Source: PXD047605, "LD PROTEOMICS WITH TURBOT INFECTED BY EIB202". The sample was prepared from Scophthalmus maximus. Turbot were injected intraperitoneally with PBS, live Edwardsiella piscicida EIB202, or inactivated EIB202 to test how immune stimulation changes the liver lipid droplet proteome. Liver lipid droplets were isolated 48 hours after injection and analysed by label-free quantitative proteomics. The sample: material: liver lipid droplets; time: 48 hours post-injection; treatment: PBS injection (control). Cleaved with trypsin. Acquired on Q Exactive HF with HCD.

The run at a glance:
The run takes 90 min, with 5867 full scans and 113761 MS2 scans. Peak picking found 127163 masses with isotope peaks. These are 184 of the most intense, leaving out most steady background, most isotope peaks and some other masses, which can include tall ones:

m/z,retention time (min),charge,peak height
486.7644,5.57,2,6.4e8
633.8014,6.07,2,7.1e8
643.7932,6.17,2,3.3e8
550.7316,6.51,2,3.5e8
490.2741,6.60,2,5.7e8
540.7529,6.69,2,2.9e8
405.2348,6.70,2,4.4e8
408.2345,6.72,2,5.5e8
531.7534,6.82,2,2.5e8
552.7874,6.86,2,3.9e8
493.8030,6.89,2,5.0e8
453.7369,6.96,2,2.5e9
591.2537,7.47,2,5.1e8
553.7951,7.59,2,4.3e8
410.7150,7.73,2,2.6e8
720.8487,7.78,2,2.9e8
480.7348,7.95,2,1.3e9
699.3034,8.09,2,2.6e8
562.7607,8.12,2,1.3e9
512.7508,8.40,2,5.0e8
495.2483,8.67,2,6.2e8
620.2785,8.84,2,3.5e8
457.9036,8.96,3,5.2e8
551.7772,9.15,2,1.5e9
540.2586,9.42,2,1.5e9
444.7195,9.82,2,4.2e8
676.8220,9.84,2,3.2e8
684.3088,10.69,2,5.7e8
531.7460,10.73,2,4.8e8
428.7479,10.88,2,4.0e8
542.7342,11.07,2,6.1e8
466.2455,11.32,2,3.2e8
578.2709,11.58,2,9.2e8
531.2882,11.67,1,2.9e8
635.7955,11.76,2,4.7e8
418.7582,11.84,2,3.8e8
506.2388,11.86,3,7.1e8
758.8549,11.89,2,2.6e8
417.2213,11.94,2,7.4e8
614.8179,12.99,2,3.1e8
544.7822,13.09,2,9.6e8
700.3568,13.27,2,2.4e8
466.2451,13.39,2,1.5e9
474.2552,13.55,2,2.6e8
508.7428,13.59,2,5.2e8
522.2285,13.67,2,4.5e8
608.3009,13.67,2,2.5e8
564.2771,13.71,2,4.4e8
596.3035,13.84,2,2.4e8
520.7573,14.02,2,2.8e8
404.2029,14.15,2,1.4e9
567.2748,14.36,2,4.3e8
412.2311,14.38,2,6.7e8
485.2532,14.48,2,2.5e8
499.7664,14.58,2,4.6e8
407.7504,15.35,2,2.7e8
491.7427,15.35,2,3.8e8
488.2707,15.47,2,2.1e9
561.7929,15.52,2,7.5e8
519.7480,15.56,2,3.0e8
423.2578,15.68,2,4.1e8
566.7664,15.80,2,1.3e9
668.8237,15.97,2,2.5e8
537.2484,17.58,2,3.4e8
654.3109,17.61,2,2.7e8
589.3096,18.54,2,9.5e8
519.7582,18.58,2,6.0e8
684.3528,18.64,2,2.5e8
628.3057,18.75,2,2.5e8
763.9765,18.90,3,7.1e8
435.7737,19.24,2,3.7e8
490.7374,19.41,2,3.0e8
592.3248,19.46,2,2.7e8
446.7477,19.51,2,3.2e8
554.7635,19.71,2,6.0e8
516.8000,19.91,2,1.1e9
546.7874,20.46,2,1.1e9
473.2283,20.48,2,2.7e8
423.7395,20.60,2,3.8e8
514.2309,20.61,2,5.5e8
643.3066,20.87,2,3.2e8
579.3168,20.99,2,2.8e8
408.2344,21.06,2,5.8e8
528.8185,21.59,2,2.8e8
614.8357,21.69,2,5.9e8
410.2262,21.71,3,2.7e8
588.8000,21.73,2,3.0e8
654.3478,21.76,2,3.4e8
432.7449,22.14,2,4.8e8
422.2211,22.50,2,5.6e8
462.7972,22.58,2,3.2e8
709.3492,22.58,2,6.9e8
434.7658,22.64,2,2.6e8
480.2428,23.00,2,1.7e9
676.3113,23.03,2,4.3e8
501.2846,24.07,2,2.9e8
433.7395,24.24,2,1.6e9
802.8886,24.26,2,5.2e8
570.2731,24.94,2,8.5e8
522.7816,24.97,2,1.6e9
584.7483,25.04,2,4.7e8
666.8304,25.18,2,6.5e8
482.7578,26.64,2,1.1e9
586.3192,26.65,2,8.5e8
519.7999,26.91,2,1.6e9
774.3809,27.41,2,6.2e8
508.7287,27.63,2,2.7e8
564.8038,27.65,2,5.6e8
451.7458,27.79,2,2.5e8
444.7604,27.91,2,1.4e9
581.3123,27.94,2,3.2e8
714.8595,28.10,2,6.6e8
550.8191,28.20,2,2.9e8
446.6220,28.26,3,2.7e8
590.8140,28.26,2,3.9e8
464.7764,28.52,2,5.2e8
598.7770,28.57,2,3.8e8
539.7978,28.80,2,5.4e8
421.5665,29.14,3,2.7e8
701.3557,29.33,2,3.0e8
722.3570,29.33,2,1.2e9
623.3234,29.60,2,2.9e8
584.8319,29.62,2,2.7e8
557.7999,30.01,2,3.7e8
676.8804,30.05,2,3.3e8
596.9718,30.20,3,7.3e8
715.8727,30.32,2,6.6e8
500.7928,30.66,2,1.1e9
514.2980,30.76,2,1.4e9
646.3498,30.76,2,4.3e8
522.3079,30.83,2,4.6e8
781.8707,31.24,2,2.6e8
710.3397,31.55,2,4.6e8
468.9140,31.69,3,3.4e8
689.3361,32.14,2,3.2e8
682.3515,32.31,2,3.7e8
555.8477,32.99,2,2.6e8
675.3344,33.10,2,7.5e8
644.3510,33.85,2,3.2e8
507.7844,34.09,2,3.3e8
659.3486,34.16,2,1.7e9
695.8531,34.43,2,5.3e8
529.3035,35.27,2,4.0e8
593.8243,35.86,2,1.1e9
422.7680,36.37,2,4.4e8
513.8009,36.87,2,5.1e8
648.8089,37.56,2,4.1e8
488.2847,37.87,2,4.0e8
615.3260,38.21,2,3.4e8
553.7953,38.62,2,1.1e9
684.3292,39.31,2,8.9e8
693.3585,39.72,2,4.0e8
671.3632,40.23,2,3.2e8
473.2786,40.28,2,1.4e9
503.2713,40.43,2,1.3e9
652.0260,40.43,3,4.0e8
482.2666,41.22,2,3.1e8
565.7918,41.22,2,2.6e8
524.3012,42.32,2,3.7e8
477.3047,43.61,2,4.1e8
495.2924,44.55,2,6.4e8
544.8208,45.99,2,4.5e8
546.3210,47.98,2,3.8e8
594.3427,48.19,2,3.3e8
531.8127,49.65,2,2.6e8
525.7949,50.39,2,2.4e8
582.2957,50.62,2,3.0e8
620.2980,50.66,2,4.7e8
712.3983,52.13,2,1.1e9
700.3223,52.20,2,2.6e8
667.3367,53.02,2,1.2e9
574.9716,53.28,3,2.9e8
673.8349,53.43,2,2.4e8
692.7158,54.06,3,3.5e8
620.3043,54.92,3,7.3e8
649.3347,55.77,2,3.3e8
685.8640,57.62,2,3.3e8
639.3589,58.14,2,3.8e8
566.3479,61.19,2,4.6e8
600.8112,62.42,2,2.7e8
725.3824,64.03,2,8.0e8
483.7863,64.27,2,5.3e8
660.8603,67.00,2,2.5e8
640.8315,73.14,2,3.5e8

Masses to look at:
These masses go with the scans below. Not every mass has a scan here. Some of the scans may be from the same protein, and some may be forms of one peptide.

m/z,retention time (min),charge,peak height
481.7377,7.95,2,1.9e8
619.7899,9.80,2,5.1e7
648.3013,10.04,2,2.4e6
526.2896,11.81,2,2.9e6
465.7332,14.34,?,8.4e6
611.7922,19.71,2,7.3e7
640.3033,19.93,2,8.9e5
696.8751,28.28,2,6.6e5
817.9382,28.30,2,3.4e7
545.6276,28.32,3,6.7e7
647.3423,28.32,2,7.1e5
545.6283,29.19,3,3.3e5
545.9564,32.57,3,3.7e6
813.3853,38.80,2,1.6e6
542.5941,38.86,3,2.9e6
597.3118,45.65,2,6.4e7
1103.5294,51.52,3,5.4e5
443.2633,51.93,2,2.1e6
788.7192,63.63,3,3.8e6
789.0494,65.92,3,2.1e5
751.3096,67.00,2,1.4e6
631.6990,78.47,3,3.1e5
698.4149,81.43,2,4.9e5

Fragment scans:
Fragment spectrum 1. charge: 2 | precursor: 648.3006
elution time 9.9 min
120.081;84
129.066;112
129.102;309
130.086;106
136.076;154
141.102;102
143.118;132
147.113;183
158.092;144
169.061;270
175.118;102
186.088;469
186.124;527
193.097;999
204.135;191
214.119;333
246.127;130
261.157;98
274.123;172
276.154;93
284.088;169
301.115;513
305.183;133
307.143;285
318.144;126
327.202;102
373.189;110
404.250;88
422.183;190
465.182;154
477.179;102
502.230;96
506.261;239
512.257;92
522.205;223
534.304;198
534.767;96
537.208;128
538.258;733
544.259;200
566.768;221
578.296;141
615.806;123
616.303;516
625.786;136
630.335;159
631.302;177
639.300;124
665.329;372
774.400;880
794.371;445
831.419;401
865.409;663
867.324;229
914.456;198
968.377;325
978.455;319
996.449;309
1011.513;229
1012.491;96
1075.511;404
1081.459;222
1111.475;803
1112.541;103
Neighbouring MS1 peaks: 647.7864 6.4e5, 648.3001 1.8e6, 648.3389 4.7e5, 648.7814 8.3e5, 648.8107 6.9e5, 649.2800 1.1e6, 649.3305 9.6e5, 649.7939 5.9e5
What each peak is:
mz,ion
129.102,y1-18
130.086,y1-17
136.076,imm. Y
147.113,y1
186.124,y2-18
193.097,a1
204.135,y2
305.183,y3
318.144,b2
404.250,y4
506.261,y11-64^2+
522.205,b4
538.258,y11^2+
616.303,prec-64^2+
639.300,prec-18^2+
774.400,y8
914.456,y10-64
978.455,y10
1011.513,y11-64
1075.511,y11
Plausible peptides:
* (+57.02)-YPGM(+15.99)PASDVTGK, probability 80%
* anything else, probability 20%

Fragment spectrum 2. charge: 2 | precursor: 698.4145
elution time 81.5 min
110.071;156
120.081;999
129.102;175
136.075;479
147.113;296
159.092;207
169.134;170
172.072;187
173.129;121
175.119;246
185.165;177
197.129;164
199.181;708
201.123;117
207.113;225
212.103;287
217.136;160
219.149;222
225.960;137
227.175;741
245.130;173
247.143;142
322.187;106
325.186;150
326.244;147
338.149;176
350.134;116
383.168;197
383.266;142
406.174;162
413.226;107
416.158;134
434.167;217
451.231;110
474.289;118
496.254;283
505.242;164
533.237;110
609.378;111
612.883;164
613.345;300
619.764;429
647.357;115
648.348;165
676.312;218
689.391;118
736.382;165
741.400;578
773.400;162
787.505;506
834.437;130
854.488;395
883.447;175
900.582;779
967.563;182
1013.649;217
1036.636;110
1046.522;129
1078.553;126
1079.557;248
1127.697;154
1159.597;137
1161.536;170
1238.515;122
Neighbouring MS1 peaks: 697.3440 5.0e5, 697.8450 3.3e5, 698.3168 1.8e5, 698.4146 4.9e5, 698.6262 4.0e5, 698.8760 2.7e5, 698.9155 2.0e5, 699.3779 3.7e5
What each peak is:
mz,ion
129.102,y1-18
147.113,y1
172.072,b2
383.168,b4
474.289,y4
496.254,b5
612.883,y11^2+
787.505,y7
900.582,y8
1013.649,y9
1127.697,y10
Plausible peptides:
* (+57.02)-GGPNIISLLDIVK, probability 65%
* anything else, probability 35%

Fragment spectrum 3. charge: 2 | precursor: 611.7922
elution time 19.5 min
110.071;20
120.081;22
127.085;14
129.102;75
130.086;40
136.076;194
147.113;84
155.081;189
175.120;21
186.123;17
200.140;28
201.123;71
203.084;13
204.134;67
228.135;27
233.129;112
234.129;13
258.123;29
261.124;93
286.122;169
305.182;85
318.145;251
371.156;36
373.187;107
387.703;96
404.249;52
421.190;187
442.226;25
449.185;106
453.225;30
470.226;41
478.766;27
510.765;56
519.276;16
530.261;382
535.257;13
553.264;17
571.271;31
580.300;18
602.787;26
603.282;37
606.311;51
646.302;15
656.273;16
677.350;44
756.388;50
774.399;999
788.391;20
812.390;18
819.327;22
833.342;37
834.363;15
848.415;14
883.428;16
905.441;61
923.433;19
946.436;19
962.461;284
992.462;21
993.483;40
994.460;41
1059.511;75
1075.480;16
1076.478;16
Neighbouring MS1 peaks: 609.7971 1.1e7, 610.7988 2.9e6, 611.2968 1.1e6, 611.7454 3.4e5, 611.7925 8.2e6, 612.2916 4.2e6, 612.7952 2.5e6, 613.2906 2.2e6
What each peak is:
mz,ion
127.085,internal-PG-28
129.102,y1-18
130.086,y1-17
136.076,imm. Y
147.113,y1
155.081,internal-PG
186.123,y2-18
201.123,internal-VT
204.134,y2
233.129,a2
261.124,b2
286.122,internal-PGM
305.182,y3
318.145,b3
371.156,internal-PASD
387.703,y8^2+
404.249,y4
421.190,a4
449.185,b4
453.225,y9^2+
470.226,internal-PASDV
519.276,y5
530.261,y11^2+
571.271,internal-PASDVT
602.787,prec-18^2+
603.282,prec-17^2+
606.311,y6
677.350,y7
756.388,y8-18
774.399,y8
819.327,b8
905.441,y9
962.461,y10
1059.511,y11
1076.478,b11
Plausible peptides:
* YPGMPASDVTGK, probability 99%

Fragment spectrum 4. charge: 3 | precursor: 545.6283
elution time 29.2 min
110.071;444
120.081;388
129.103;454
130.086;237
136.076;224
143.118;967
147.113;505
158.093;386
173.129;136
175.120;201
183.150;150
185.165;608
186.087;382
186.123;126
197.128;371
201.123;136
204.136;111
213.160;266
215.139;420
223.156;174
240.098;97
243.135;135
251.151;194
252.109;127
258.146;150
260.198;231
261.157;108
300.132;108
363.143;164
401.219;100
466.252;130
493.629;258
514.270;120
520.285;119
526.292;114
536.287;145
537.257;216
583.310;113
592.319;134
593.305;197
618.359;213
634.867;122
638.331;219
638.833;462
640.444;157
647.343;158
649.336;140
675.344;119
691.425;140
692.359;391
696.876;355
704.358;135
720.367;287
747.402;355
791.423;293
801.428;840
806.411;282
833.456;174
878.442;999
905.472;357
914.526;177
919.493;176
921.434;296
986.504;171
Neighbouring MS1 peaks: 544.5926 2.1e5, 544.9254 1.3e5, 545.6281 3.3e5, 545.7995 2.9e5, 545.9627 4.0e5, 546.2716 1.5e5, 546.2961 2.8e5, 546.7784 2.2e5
What each peak is:
mz,ion
110.071,imm. H
129.103,y1-18
130.086,y1-17
147.113,y1
215.139,a2
243.135,b2
260.198,y2
401.219,y7^2+
466.252,b8^2+
514.270,b9-18^2+
526.292,y9^2+
583.310,y10^2+
638.833,y11-17^2+
647.343,y11^2+
696.876,y12^2+
801.428,y7
914.526,y8
Plausible peptides:
* ELVQNHLPNC(+57.02)AVLK, probability 99%

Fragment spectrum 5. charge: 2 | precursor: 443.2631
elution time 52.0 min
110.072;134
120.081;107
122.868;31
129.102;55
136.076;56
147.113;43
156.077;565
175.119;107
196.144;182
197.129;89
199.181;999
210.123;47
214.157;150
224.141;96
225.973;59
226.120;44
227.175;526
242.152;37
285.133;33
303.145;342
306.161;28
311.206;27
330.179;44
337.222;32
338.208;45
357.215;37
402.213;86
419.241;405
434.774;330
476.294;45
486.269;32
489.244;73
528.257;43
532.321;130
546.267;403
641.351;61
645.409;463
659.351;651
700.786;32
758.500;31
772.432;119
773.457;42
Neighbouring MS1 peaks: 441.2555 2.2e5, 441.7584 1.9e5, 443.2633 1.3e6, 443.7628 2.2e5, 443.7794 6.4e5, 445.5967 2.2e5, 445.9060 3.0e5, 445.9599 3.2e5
What each peak is:
mz,ion
110.072,imm. H
120.081,imm. F
156.077,y1
199.181,a2
227.175,b2
285.133,y2-18
303.145,y2
330.179,y6^2+
357.215,internal-IGSV
402.213,y3
489.244,y4
528.257,y5-18
546.267,y5
659.351,y6
772.432,y7
Plausible peptides:
* LLIGSVFH, probability 99%

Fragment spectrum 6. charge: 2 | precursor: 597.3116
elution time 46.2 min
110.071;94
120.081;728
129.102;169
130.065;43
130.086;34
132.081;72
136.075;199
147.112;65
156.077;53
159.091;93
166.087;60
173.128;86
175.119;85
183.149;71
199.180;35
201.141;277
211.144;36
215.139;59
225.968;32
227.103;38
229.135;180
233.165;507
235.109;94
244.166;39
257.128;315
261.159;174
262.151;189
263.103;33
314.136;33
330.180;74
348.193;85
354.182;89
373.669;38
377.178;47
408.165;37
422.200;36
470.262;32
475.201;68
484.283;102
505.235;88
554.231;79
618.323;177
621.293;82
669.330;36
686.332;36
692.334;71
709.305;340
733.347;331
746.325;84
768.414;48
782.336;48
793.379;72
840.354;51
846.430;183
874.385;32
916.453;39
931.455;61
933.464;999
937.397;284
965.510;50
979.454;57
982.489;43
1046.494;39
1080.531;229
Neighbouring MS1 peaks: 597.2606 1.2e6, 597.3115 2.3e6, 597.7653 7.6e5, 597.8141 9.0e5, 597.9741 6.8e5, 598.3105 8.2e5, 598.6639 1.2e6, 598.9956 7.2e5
What each peak is:
mz,ion
120.081,imm. F
175.119,y1
233.165,a2
235.109,internal-FS
261.159,b2
262.151,y2
330.180,b3-18
348.193,b3
377.178,y3
470.262,internal-LDLQ
505.235,y4
618.323,y5
733.347,y6
846.430,y7
933.464,y8
1080.531,y9
Plausible peptides:
* IFSLDLQDSR, probability 99%

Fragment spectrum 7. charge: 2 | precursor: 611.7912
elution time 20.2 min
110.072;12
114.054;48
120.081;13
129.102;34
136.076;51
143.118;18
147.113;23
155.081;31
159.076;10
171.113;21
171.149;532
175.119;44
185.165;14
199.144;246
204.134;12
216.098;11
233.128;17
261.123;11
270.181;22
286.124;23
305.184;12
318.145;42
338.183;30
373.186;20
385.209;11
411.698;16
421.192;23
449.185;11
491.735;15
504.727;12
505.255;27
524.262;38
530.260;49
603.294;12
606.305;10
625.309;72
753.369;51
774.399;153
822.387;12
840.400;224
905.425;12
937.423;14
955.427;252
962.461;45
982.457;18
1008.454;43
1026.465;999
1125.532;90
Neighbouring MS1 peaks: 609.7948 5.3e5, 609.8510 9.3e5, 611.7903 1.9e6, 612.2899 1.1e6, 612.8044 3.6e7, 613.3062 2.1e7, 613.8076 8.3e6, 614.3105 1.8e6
Same precursor as scan 3. The peaks in common include that scan's b4, y1, y2, y3, y6, y8, y10 and y11^2+.
What each peak is:
mz,ion
129.102,y1-18
136.076,imm. Y
147.113,y1
204.134,y2
233.128,a2
261.123,b2
305.184,y3
318.145,b3
421.192,a4
449.185,b4
530.260,y11^2+
606.305,y6
774.399,y8
962.461,y10
Plausible peptides:
* YPGMPASDVTGK, probability 90%

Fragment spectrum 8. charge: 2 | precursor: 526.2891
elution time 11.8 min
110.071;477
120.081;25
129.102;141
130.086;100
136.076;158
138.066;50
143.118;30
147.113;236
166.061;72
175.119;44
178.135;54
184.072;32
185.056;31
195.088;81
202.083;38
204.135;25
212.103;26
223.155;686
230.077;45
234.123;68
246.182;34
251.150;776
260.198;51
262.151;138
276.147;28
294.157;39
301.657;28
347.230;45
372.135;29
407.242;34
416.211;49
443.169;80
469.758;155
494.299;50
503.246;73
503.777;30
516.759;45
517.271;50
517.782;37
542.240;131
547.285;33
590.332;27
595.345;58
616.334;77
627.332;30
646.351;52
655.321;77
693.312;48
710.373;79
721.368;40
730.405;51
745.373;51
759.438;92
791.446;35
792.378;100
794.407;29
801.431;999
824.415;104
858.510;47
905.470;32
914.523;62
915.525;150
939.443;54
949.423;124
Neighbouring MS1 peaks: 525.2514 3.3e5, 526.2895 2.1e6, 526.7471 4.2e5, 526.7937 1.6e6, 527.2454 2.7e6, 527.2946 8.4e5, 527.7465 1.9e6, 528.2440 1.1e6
Compared with scan 4, the neutral mass is about 583.30 Da lighter. Recurring here: that scan's y1, y2, y7 and y8.
What each peak is:
mz,ion
110.071,imm. H
129.102,y1-18
130.086,y1-17
147.113,y1
212.103,internal-PN
223.155,a2
251.150,b2
260.198,y2
372.135,internal-PNC(+57.02)
443.169,internal-PNC(+57.02)A
517.782,prec-17^2+
542.240,internal-PNC(+57.02)AV
590.332,y5
655.321,internal-PNC(+57.02)AVL
693.312,b6
792.378,b7
801.431,y7
905.470,b8
914.523,y8
Plausible peptides:
* HLPNC(+57.02)AVLK, probability 99%

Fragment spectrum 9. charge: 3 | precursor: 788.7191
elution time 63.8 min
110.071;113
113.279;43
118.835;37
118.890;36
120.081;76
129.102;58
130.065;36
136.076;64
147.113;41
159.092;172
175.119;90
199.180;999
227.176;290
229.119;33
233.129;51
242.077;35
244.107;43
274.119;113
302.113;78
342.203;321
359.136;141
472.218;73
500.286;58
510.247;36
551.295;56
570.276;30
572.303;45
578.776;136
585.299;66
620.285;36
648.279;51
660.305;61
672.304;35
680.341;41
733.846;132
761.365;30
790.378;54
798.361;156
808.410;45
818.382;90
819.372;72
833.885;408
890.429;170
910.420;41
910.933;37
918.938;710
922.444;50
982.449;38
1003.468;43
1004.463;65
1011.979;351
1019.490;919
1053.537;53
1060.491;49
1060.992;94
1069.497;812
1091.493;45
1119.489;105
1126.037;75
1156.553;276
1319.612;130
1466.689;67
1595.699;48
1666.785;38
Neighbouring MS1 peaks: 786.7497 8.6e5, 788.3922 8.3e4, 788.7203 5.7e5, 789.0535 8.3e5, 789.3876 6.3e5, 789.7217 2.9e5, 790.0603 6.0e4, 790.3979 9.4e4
What each peak is:
mz,ion
110.071,imm. H
120.081,imm. F
136.076,imm. Y
159.092,imm. W
175.119,y1
199.180,a2
227.176,b2
229.119,internal-ID
244.107,internal-WG
274.119,internal-DW-28
302.113,internal-DW
342.203,b3
359.136,internal-DWG
472.218,internal-IDWG
510.247,y8^2+
551.295,y4
570.276,y9-17^2+
578.776,y9^2+
585.299,b5
660.305,y10^2+
680.341,y5
733.846,y11^2+
790.378,y6-18
798.361,y12^2+
808.410,y6
833.885,y13^2+
890.429,y14^2+
910.420,y15-17^2+
918.938,y15^2+
922.444,y7
1003.468,y16-17^2+
1011.979,y16^2+
1019.490,y8
1060.491,y17-18^2+
1060.992,y17-17^2+
1069.497,y17^2+
1126.037,y18^2+
1156.553,y9
1319.612,y10
1466.689,y11
1595.699,y12
1666.785,y13
Plausible peptides:
* LIDWGLAEFYHPNQEYNVR, probability 99%

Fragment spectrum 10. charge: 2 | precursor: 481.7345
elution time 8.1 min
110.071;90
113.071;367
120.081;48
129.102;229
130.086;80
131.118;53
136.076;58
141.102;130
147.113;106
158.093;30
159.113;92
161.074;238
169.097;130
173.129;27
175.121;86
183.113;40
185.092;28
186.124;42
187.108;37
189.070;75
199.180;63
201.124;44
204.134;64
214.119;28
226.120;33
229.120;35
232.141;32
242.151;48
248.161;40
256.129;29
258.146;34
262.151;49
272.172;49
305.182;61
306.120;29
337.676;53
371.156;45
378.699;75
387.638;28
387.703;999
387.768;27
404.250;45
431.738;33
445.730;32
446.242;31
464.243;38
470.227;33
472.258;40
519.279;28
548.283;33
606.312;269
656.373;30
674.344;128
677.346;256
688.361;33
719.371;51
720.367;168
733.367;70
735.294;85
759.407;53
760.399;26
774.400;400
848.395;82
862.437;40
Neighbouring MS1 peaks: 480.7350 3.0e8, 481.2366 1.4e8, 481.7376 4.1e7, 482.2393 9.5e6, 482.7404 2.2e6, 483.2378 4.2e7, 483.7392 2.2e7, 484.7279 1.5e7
Relative to scan 7, this peptide measures about 260.11 Da lighter. Shared peaks include scan 7's y1, y2, y3, y6 and y8. Moved by the same mass: scan 7's b4 to 189.070 (b2 here).
What each peak is:
mz,ion
129.102,y1-18
130.086,y1-17
141.102,internal-PA-28
147.113,y1
161.074,a2
169.097,internal-PA
173.129,internal-VT-28
183.113,internal-VT-18
186.124,y2-18
187.108,y2-17
189.070,b2
201.124,internal-VT
204.134,y2
256.129,internal-PAS
258.146,internal-VTG
305.182,y3
371.156,internal-PASD
378.699,y8-18^2+
387.703,y8^2+
404.250,y4
470.227,internal-PASDV
519.279,y5
606.312,y6
677.346,y7
774.400,y8
Plausible peptides:
* GMPASDVTGK, probability 99%

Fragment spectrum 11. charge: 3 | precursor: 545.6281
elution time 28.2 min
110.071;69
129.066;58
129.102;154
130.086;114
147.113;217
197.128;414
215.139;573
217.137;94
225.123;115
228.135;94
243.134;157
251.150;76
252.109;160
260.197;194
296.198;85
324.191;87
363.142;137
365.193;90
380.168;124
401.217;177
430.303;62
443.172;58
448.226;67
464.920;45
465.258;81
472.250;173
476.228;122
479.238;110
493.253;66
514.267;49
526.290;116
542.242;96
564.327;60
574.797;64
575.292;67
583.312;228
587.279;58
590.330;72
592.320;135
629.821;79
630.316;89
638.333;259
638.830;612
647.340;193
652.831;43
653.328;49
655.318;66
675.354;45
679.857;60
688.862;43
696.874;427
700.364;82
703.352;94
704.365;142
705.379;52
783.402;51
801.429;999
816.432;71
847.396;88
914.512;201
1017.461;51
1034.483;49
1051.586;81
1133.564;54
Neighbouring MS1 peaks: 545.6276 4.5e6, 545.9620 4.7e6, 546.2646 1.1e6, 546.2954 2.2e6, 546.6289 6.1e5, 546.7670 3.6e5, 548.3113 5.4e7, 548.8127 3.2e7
Same precursor as scan 4. The peaks in common include scan 4's y2, y7, y7^2+, y8, y9^2+, y10^2+, y11^2+ and y12^2+.
What each peak is:
mz,ion
110.071,imm. H
129.102,y1-18
130.086,y1-17
147.113,y1
215.139,a2
225.123,b2-18
228.135,internal-VQ
243.134,b2
251.150,internal-HL
252.109,internal-NH
260.197,y2
324.191,b3-18
365.193,internal-NHL
380.168,internal-QNH
401.217,y7^2+
430.303,y4
443.172,internal-PNC(+57.02)A
464.920,y12^3+
479.238,internal-VQNH
493.253,internal-QNHL
514.267,b9-18^2+
526.290,y9^2+
542.242,internal-PNC(+57.02)AV
574.797,y10-17^2+
583.312,y10^2+
590.330,y5
638.830,y11-17^2+
647.340,y11^2+
696.874,y12^2+
703.352,b6-18
801.429,y7
816.432,b7-18
914.512,y8
Plausible peptides:
* ELVQNHLPNC(+57.02)AVLK, probability 99%
Further peaks fit a co-eluting peptide: MLM(+15.99)LDPAER [z=2] - y4 472.250, y5 587.279, y6 700.364, y7 847.396

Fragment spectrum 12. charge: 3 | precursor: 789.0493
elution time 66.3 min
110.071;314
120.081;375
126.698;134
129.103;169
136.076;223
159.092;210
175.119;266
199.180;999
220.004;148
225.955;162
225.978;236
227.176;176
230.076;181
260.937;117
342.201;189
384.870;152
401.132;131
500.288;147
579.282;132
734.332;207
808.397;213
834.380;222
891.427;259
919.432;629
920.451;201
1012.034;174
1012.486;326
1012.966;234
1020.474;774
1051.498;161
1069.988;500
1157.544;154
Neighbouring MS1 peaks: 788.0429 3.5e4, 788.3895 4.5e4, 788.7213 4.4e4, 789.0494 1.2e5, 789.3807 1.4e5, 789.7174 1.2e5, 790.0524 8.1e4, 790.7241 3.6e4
Against scan 9, the neutral mass is about 0.99 Da heavier. The peaks in common include that scan's b2, b3, y1 and y6. Moved by the same mass, divided by the ion's charge: that scan's y8 to 1020.474, y9 to 1157.544, y11^2+ to 734.332, y13^2+ to 834.380, y15^2+ to 919.432.
What each peak is:
mz,ion
110.071,imm. H
120.081,imm. F
136.076,imm. Y
159.092,imm. W
175.119,y1
199.180,a2
227.176,b2
342.201,b3
734.332,y11^2+
808.397,y6
834.380,y13^2+
919.432,y15^2+
1012.486,y16^2+
1020.474,y8
1069.988,y17^2+
1157.544,y9
Plausible peptides:
* LIDWGLAEFYHPN(+0.98)QEYNVR, probability 95%

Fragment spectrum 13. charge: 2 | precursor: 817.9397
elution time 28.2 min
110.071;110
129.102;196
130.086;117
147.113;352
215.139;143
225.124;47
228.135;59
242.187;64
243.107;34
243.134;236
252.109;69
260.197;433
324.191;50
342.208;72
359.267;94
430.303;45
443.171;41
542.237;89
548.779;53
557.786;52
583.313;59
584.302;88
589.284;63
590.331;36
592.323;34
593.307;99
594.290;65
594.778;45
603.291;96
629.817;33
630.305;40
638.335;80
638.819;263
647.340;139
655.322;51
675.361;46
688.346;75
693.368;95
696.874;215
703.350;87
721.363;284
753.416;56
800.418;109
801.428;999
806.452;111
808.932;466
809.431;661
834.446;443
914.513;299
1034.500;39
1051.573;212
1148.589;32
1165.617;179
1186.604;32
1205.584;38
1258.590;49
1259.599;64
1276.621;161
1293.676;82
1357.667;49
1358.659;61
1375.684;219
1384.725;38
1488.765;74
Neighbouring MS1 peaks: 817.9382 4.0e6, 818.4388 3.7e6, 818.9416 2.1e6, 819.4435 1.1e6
Same neutral mass as scan 4, in a different charge state. Recurring here: scan 4's b2, y1, y2, y7, y8, y10^2+, y11^2+ and y12^2+.
What each peak is:
mz,ion
110.071,imm. H
129.102,y1-18
130.086,y1-17
147.113,y1
215.139,a2
225.124,b2-18
228.135,internal-VQ
242.187,y2-18
243.107,internal-QN
243.134,b2
252.109,internal-NH
260.197,y2
324.191,b3-18
342.208,b3
359.267,y3
430.303,y4
443.171,internal-PNC(+57.02)A
542.237,internal-PNC(+57.02)AV
583.313,y10^2+
584.302,b5
590.331,y5
594.290,b10-18^2+
594.778,b10-17^2+
603.291,b10^2+
630.305,b11-17^2+
638.819,b11^2+
647.340,y11^2+
655.322,internal-PNC(+57.02)AVL
688.346,b12^2+
693.368,a6
696.874,y12^2+
703.350,b6-18
721.363,b6
753.416,y13^2+
801.428,y7
806.452,a7
808.932,prec-18^2+
809.431,prec-17^2+
834.446,b7
914.513,y8
1051.573,y9
1148.589,y10-17
1165.617,y10
1205.584,b10
1258.590,b11-18
1259.599,b11-17
1276.621,b11
1293.676,y11
1357.667,b12-18
1358.659,b12-17
1375.684,b12
1488.765,b13
Plausible peptides:
* ELVQNHLPNC(+57.02)AVLK, probability 99%

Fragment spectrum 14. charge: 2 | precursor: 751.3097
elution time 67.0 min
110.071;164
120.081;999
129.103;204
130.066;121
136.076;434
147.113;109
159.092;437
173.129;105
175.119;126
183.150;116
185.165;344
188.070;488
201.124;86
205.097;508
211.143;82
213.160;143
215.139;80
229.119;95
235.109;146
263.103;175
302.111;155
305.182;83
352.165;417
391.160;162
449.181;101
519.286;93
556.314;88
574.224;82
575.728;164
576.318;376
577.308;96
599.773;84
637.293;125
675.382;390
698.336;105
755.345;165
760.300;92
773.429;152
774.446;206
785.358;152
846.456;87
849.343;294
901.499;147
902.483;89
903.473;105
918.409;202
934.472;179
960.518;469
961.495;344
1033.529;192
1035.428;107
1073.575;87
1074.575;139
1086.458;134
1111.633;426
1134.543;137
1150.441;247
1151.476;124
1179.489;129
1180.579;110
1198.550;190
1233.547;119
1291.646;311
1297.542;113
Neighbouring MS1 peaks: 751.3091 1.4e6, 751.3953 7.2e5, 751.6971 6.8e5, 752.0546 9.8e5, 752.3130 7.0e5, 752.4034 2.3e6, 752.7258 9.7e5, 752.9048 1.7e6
What each peak is: no assignments
Plausible peptides: no confident match
Several fragments fit a peptide of similar m/z: VAEEHAPSIVFIDEIDAIGTK [z=3] - y1 147.113, y3 305.182, b6 637.293, y8 846.456, b10 1033.529, y10 1074.575

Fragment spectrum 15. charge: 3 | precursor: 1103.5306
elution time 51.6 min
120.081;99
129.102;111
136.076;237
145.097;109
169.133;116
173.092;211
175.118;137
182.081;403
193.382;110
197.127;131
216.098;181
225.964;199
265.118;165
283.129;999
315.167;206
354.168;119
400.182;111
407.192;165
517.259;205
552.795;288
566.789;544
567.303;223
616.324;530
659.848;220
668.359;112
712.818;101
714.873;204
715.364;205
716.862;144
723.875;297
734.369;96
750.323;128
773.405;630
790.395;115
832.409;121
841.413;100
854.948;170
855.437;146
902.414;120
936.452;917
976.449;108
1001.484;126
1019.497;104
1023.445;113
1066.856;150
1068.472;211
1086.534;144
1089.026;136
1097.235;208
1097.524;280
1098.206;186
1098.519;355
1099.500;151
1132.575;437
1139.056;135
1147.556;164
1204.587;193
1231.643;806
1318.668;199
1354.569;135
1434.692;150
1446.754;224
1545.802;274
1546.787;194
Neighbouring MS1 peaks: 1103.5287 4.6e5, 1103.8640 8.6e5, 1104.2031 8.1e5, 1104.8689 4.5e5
What each peak is:
mz,ion
136.076,imm. Y
145.097,internal-AT-28
169.133,internal-PV-28
173.092,internal-AT
182.081,y1
197.127,internal-PV
216.098,internal-SQ
265.118,y2-18
283.129,y2
315.167,internal-VSQ
354.168,y3
400.182,internal-DGQV
407.192,y4-18
517.259,b9^2+
566.789,b10^2+
616.324,b11^2+
659.848,b12^2+
714.873,b13-18^2+
715.364,b13-17^2+
723.875,b13^2+
773.405,b14^2+
936.452,b8
1089.026,b20-18^2+
1097.524,prec-18^3+
1132.575,b10
1147.556,b21^2+
1231.643,b11
1318.668,b12
1545.802,b14
Plausible peptides:
* IQNIHSDQPVVSQVYADDGQVIM(+15.99)GSSVAATY, probability 90%

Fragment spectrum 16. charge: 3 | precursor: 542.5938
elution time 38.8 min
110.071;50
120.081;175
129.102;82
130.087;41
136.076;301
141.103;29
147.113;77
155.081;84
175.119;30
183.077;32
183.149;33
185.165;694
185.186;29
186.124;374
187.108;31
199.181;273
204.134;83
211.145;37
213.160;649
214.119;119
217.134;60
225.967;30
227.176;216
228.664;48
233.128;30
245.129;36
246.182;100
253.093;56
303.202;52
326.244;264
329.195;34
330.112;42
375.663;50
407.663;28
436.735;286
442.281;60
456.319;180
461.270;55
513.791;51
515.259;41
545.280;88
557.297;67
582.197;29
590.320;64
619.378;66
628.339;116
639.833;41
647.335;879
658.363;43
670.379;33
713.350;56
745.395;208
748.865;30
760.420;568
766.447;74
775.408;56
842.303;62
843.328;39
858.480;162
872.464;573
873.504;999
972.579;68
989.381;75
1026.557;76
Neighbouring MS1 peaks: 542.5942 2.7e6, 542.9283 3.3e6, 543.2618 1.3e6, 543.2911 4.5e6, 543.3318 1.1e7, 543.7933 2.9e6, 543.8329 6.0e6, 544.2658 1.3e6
What each peak is:
mz,ion
110.071,imm. H
120.081,imm. F
129.102,y1-18
130.087,y1-17
136.076,imm. Y
147.113,y1
183.077,b2-18
228.664,y4^2+
246.182,y2
330.112,b3-18
456.319,y4
513.791,y8^2+
582.197,b5-18
619.378,y5
639.833,y10^2+
713.350,y11^2+
748.865,y12^2+
766.447,y6
842.303,b7-18
989.381,b8-18
1026.557,y8
Plausible peptides:
* EAM(+15.99)DHPYFYPIVK, probability 99%
Further peaks fit a co-eluting peptide: LVLLGESAVGK [z=2] - y2 204.134, b2 213.160, y3 303.202, b3 326.244, y5 461.270, y6 590.320, y7 647.335, y8 760.420, y9 873.504, y10 972.579

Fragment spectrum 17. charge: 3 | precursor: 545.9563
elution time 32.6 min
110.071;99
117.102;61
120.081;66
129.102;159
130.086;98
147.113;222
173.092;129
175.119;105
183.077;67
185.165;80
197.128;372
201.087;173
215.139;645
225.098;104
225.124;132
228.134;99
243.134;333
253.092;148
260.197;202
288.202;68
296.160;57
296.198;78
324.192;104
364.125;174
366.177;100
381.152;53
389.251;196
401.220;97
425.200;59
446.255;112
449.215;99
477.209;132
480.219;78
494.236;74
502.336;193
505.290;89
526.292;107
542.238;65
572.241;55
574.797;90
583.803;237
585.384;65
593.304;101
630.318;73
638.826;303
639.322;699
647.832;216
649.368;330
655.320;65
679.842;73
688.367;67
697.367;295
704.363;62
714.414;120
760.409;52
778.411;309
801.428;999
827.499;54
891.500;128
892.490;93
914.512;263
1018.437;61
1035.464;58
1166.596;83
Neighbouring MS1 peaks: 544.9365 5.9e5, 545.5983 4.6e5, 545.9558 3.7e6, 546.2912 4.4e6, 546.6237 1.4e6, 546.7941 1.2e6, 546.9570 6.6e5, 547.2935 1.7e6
Relative to scan 13, the neutral mass is about 0.98 Da heavier. The peaks in common include that scan's b2, y1, y2, y7 and y8. Shifted by that mass, divided by the ion's charge: scan 13's y10 to 1166.596, y10^2+ to 583.803, y11^2+ to 647.832, y12^2+ to 697.367.
What each peak is:
mz,ion
110.071,imm. H
129.102,y1-18
130.086,y1-17
147.113,y1
215.139,a2
225.098,internal-N(+0.98)H-28
225.124,b2-18
228.134,internal-VQ
243.134,b2
253.092,internal-N(+0.98)H
260.197,y2
324.192,b3-18
366.177,internal-N(+0.98)HL
381.152,internal-QN(+0.98)H
401.220,y7^2+
480.219,internal-VQN(+0.98)H
494.236,internal-QN(+0.98)HL
526.292,y9^2+
542.238,internal-PNC(+57.02)AV
583.803,y10^2+
639.322,y11-17^2+
647.832,y11^2+
655.320,internal-PNC(+57.02)AVL
697.367,y12^2+
801.428,y7
914.512,y8
1166.596,y10
Plausible peptides:
* ELVQN(+0.98)HLPNC(+57.02)AVLK, probability 98%

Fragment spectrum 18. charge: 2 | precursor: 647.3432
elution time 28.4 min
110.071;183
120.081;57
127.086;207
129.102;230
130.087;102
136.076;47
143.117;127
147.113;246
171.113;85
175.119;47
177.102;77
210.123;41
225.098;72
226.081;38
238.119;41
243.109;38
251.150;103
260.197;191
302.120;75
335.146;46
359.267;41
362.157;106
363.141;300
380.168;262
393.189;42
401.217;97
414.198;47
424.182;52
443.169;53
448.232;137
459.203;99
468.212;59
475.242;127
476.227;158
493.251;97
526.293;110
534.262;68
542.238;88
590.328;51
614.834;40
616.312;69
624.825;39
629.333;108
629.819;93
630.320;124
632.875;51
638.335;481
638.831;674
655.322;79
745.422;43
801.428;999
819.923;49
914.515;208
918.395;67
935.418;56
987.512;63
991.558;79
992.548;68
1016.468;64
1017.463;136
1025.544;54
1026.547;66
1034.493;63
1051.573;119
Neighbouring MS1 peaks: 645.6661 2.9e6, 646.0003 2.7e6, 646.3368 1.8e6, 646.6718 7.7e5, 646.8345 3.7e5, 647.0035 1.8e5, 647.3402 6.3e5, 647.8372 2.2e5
Relative to scan 8, this peptide measures about 242.11 Da heavier. Shared peaks include scan 8's y1, y2, y5, y7 and y8. Shifted by that mass: that scan's b2 to 493.251 (b4 here), b6 to 935.418 (b8 here), b7 to 1034.493 (b9 here).
What each peak is:
mz,ion
110.071,imm. H
129.102,y1-18
130.087,y1-17
143.117,internal-AV-28
147.113,y1
171.113,internal-AV
225.098,b2-18
226.081,b2-17
243.109,b2
251.150,internal-HL
260.197,y2
359.267,y3
362.157,b3-18
363.141,b3-17
380.168,b3
401.217,y7^2+
424.182,b7-17^2+
443.169,internal-PNC(+57.02)A
459.203,b8-18^2+
468.212,b8^2+
475.242,b4-18
476.227,b4-17
493.251,b4
526.293,y9^2+
542.238,internal-PNC(+57.02)AV
590.328,y5
638.335,prec-18^2+
638.831,prec-17^2+
655.322,internal-PNC(+57.02)AVL
801.428,y7
914.515,y8
918.395,b8-17
935.418,b8
1016.468,b9-18
1017.463,b9-17
1034.493,b9
1051.573,y9
Plausible peptides:
* QNHLPNC(+57.02)AVLK, probability 99%

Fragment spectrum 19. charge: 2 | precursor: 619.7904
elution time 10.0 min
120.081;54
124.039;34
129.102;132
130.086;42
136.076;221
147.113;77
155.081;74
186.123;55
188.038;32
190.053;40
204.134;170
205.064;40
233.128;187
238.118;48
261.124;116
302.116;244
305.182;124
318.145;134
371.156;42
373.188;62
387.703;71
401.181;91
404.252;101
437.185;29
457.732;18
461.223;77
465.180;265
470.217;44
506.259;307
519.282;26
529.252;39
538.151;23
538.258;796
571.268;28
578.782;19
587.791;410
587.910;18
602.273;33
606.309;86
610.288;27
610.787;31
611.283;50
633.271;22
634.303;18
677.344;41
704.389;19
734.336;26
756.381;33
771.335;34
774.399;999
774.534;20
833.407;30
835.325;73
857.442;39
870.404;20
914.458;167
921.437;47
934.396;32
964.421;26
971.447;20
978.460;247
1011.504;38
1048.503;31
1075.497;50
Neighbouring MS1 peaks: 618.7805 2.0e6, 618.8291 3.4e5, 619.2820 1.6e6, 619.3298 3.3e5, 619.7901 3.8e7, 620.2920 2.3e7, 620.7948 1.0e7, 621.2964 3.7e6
Against scan 3, the neutral mass is about 16.00 Da heavier. The peaks in common include that scan's y2, y3, y4, y5, y6, y7, y8 and y8^2+. Moved by the same mass, divided by the ion's charge: scan 3's b4 to 465.180, b8 to 835.325, y9 to 921.437, y9^2+ to 461.223, y10 to 978.460.
What each peak is:
mz,ion
129.102,y1-18
130.086,y1-17
136.076,imm. Y
147.113,y1
155.081,internal-PG
186.123,y2-18
204.134,y2
205.064,internal-GM(+15.99)
233.128,a2
261.124,b2
302.116,internal-PGM(+15.99)
305.182,y3
318.145,b3
371.156,internal-PASD
387.703,y8^2+
401.181,b4-64
404.252,y4
437.185,a4
461.223,y9^2+
465.180,b4
506.259,y11-64^2+
519.282,y5
529.252,y11-18^2+
538.258,y11^2+
571.268,internal-PASDVT
587.791,prec-64^2+
606.309,y6
610.787,prec-18^2+
611.283,prec-17^2+
633.271,b6
677.344,y7
771.335,b8-64
774.399,y8
835.325,b8
857.442,y9-64
870.404,b9-64
914.458,y10-64
921.437,y9
934.396,b9
971.447,b10-64
978.460,y10
1011.504,y11-64
Plausible peptides:
* YPGM(+15.99)PASDVTGK, probability 99%

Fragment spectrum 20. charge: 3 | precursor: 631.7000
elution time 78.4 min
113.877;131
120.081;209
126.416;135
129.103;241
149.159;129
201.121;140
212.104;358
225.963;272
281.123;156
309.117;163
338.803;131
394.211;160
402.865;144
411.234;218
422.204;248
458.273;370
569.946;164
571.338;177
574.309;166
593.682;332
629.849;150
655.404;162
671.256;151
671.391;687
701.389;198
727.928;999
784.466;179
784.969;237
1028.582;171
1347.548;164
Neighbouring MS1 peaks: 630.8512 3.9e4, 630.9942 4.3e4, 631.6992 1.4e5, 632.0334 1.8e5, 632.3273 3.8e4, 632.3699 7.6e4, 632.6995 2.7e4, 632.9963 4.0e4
What each peak is:
mz,ion
212.104,b3
309.117,b4-17
422.204,b5-17
458.273,y4
571.338,y10^2+
593.682,y16^3+
671.391,y12^2+
701.389,y6
727.928,y13^2+
784.466,y14^2+
784.969,y14^2+ isotope
1028.582,y9
Plausible peptides:
* GGPNIISLLDIVKDPVSR, probability 75%
* GGPNIISLIDIVKDPVSR, probability 15%

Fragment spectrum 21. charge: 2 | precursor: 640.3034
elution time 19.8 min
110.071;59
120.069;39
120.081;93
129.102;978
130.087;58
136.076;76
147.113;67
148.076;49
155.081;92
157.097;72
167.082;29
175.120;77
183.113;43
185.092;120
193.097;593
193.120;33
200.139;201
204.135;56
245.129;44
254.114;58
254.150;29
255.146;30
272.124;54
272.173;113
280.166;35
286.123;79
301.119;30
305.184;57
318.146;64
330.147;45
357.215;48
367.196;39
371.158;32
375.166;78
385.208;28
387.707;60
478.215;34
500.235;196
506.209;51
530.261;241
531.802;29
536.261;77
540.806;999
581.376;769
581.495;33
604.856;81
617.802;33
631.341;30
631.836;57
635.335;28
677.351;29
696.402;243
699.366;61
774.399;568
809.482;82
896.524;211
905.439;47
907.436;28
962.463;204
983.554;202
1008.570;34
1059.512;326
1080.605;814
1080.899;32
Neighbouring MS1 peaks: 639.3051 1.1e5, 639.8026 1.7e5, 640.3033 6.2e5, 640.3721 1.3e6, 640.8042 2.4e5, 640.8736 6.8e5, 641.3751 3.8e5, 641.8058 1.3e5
Relative to scan 3, this peptide measures about 57.02 Da heavier. The peaks in common include scan 3's y3, y7, y8, y8^2+, y9, y10, y11 and y11^2+. Shifted by that mass: that scan's b2 to 318.146, b3 to 375.166, b4 to 506.209.
What each peak is:
mz,ion
129.102,y1-18
130.087,y1-17
136.076,imm. Y
147.113,y1
193.097,a1
204.135,y2
286.123,internal-PGM
305.184,y3
318.146,b2
371.158,internal-PASD
375.166,b3
387.707,y8^2+
478.215,a4
506.209,b4
530.261,y11^2+
677.351,y7
774.399,y8
905.439,y9
962.463,y10
1059.512,y11
Plausible peptides:
* (+57.02)-YPGMPASDVTGK, probability 85%
* anything else, probability 15%

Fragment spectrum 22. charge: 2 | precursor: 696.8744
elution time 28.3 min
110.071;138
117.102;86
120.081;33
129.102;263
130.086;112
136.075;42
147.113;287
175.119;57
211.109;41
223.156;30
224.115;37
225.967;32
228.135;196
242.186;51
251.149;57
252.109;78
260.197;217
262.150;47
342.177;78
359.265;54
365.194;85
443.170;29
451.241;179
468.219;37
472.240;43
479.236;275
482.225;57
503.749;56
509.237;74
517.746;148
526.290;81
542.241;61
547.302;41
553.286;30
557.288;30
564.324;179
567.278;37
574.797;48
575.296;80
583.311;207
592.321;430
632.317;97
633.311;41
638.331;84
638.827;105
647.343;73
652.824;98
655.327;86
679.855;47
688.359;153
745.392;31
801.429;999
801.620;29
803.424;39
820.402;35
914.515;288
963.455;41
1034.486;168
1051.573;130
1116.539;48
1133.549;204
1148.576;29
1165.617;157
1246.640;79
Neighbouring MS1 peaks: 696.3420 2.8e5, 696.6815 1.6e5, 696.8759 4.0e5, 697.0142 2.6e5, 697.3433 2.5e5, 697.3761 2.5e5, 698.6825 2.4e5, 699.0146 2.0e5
Compared with scan 18, the neutral mass is about 99.06 Da heavier. Shared peaks include scan 18's y1, y2, y3, y7, y8, y9 and y9^2+. Moved by the same mass, divided by the ion's charge: scan 18's b2 to 342.177 (b3 here), b3 to 479.236 (b4 here), b4 to 592.321 (b5 here), b8 to 1034.486 (b9 here), b8^2+ to 517.746 (b9^2+ here).
What each peak is:
mz,ion
110.071,imm. H
129.102,y1-18
130.086,y1-17
147.113,y1
211.109,b2-17
223.156,internal-HL-28
224.115,internal-NH-28
228.135,b2
242.186,y2-18
251.149,internal-HL
252.109,internal-NH
260.197,y2
342.177,b3
359.265,y3
365.194,internal-NHL
443.170,internal-PNC(+57.02)A
451.241,a4
479.236,b4
482.225,b8^2+
509.237,b9-17^2+
517.746,b9^2+
526.290,y9^2+
542.241,internal-PNC(+57.02)AV
564.324,a5
567.278,b10^2+
574.797,y10-17^2+
575.296,b5-17
583.311,y10^2+
592.321,b5
638.827,y11-17^2+
647.343,y11^2+
655.327,internal-PNC(+57.02)AVL
688.359,prec-17^2+
801.429,y7
803.424,b7
914.515,y8
963.455,b8
1034.486,b9
1051.573,y9
1133.549,b10
1165.617,y10
1246.640,b11
Plausible peptides:
* VQNHLPNC(+57.02)AVLK, probability 99%

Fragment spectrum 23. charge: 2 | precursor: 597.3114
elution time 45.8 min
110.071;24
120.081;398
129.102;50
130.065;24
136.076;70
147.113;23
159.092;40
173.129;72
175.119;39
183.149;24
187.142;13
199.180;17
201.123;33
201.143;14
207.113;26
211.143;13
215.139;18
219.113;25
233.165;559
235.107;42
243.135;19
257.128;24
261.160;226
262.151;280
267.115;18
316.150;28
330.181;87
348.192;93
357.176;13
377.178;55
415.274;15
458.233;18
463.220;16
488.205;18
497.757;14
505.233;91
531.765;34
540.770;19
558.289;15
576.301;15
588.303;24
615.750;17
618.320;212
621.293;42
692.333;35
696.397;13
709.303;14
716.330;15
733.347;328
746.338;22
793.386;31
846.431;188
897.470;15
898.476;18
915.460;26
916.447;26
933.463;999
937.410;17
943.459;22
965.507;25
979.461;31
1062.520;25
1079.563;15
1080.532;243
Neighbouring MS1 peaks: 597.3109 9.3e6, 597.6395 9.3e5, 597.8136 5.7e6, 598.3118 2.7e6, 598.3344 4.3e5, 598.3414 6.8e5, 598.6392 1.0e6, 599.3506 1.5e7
Same precursor as scan 6 and at about the same time. Recurring here: scan 6's y2, y3, y4, y5, y6, y7, y8 and y9.
What each peak is:
mz,ion
120.081,imm. F
173.129,internal-SL-28
175.119,y1
201.123,internal-SL
207.113,internal-FS-28
233.165,a2
235.107,internal-FS
261.160,b2
262.151,y2
316.150,internal-SLD
330.181,b3-18
348.192,b3
357.176,internal-DLQ
377.178,y3
458.233,y8-18^2+
463.220,internal-FSLD
488.205,y4-17
505.233,y4
531.765,y9-18^2+
540.770,y9^2+
558.289,b5-18
576.301,b5
588.303,prec-18^2+
618.320,y5
733.347,y6
846.431,y7
933.463,y8
1062.520,y9-18
1080.532,y9
Plausible peptides:
* IFSLDLQDSR, probability 99%

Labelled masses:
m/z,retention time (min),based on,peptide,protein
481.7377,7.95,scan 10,GMPASDVTGK,Protein kinase domain-containing protein (A0A6A4TLH4)
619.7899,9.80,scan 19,YPGM(+15.99)PASDVTGK,Protein kinase domain-containing protein (A0A6A4TLH4)
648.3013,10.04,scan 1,(+57.02)-YPGM(+15.99)PASDVTGK (uncertain),"Protein kinase domain-containing protein (A0A6A4TLH4), if the peptide is right"
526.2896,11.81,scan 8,HLPNC(+57.02)AVLK,Protein kinase domain-containing protein (A0A6A4TLH4)
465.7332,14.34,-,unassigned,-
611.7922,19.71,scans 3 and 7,YPGMPASDVTGK,Protein kinase domain-containing protein (A0A6A4TLH4)
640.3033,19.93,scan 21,(+57.02)-YPGMPASDVTGK,Protein kinase domain-containing protein (A0A6A4TLH4)
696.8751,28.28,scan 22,VQNHLPNC(+57.02)AVLK,Protein kinase domain-containing protein (A0A6A4TLH4)
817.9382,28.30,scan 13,ELVQNHLPNC(+57.02)AVLK,Protein kinase domain-containing protein (A0A6A4TLH4)
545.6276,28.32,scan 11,ELVQNHLPNC(+57.02)AVLK,Protein kinase domain-containing protein (A0A6A4TLH4)
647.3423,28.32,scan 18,QNHLPNC(+57.02)AVLK,Protein kinase domain-containing protein (A0A6A4TLH4)
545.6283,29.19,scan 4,ELVQNHLPNC(+57.02)AVLK,Protein kinase domain-containing protein (A0A6A4TLH4)
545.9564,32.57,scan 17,ELVQN(+0.98)HLPNC(+57.02)AVLK,Protein kinase domain-containing protein (A0A6A4TLH4)
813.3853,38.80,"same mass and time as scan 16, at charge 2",EAM(+15.99)DHPYFYPIVK,Protein kinase domain-containing protein (A0A6A4TLH4)
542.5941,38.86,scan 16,EAM(+15.99)DHPYFYPIVK,Protein kinase domain-containing protein (A0A6A4TLH4)
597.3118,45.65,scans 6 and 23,IFSLDLQDSR,Protein kinase domain-containing protein (A0A6A4TLH4)
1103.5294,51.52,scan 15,IQNIHSDQPVVSQVYADDGQVIM(+15.99)GSSVAATY,a variant or close relative of Protein kinase domain-containing protein (A0A6A4TLH4)
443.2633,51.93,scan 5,LLIGSVFH,a variant or close relative of Protein kinase domain-containing protein (A0A6A4TLH4)
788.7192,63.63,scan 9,LIDWGLAEFYHPNQEYNVR,Protein kinase domain-containing protein (A0A6A4TLH4)
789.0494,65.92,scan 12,LIDWGLAEFYHPN(+0.98)QEYNVR,Protein kinase domain-containing protein (A0A6A4TLH4)
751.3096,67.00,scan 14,unassigned,-
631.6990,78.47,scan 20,GGPNIISLLDIVKDPVSR (I or L uncertain),Protein kinase domain-containing protein (A0A6A4TLH4)
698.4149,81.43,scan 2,(+57.02)-GGPNIISLLDIVK (uncertain),"Protein kinase domain-containing protein (A0A6A4TLH4), if the peptide is right"

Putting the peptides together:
- Scans 3, 4, 5, 6, 7, 8, 9, 10, 11, 12, 13, 15, 16, 17, 18, 19, 20, 21, 22 and 23: 12 peptides of Protein kinase domain-containing protein (F2P81_001827, A0A6A4TLH4) or of its close relatives. Scans 1 and 2 may belong here too.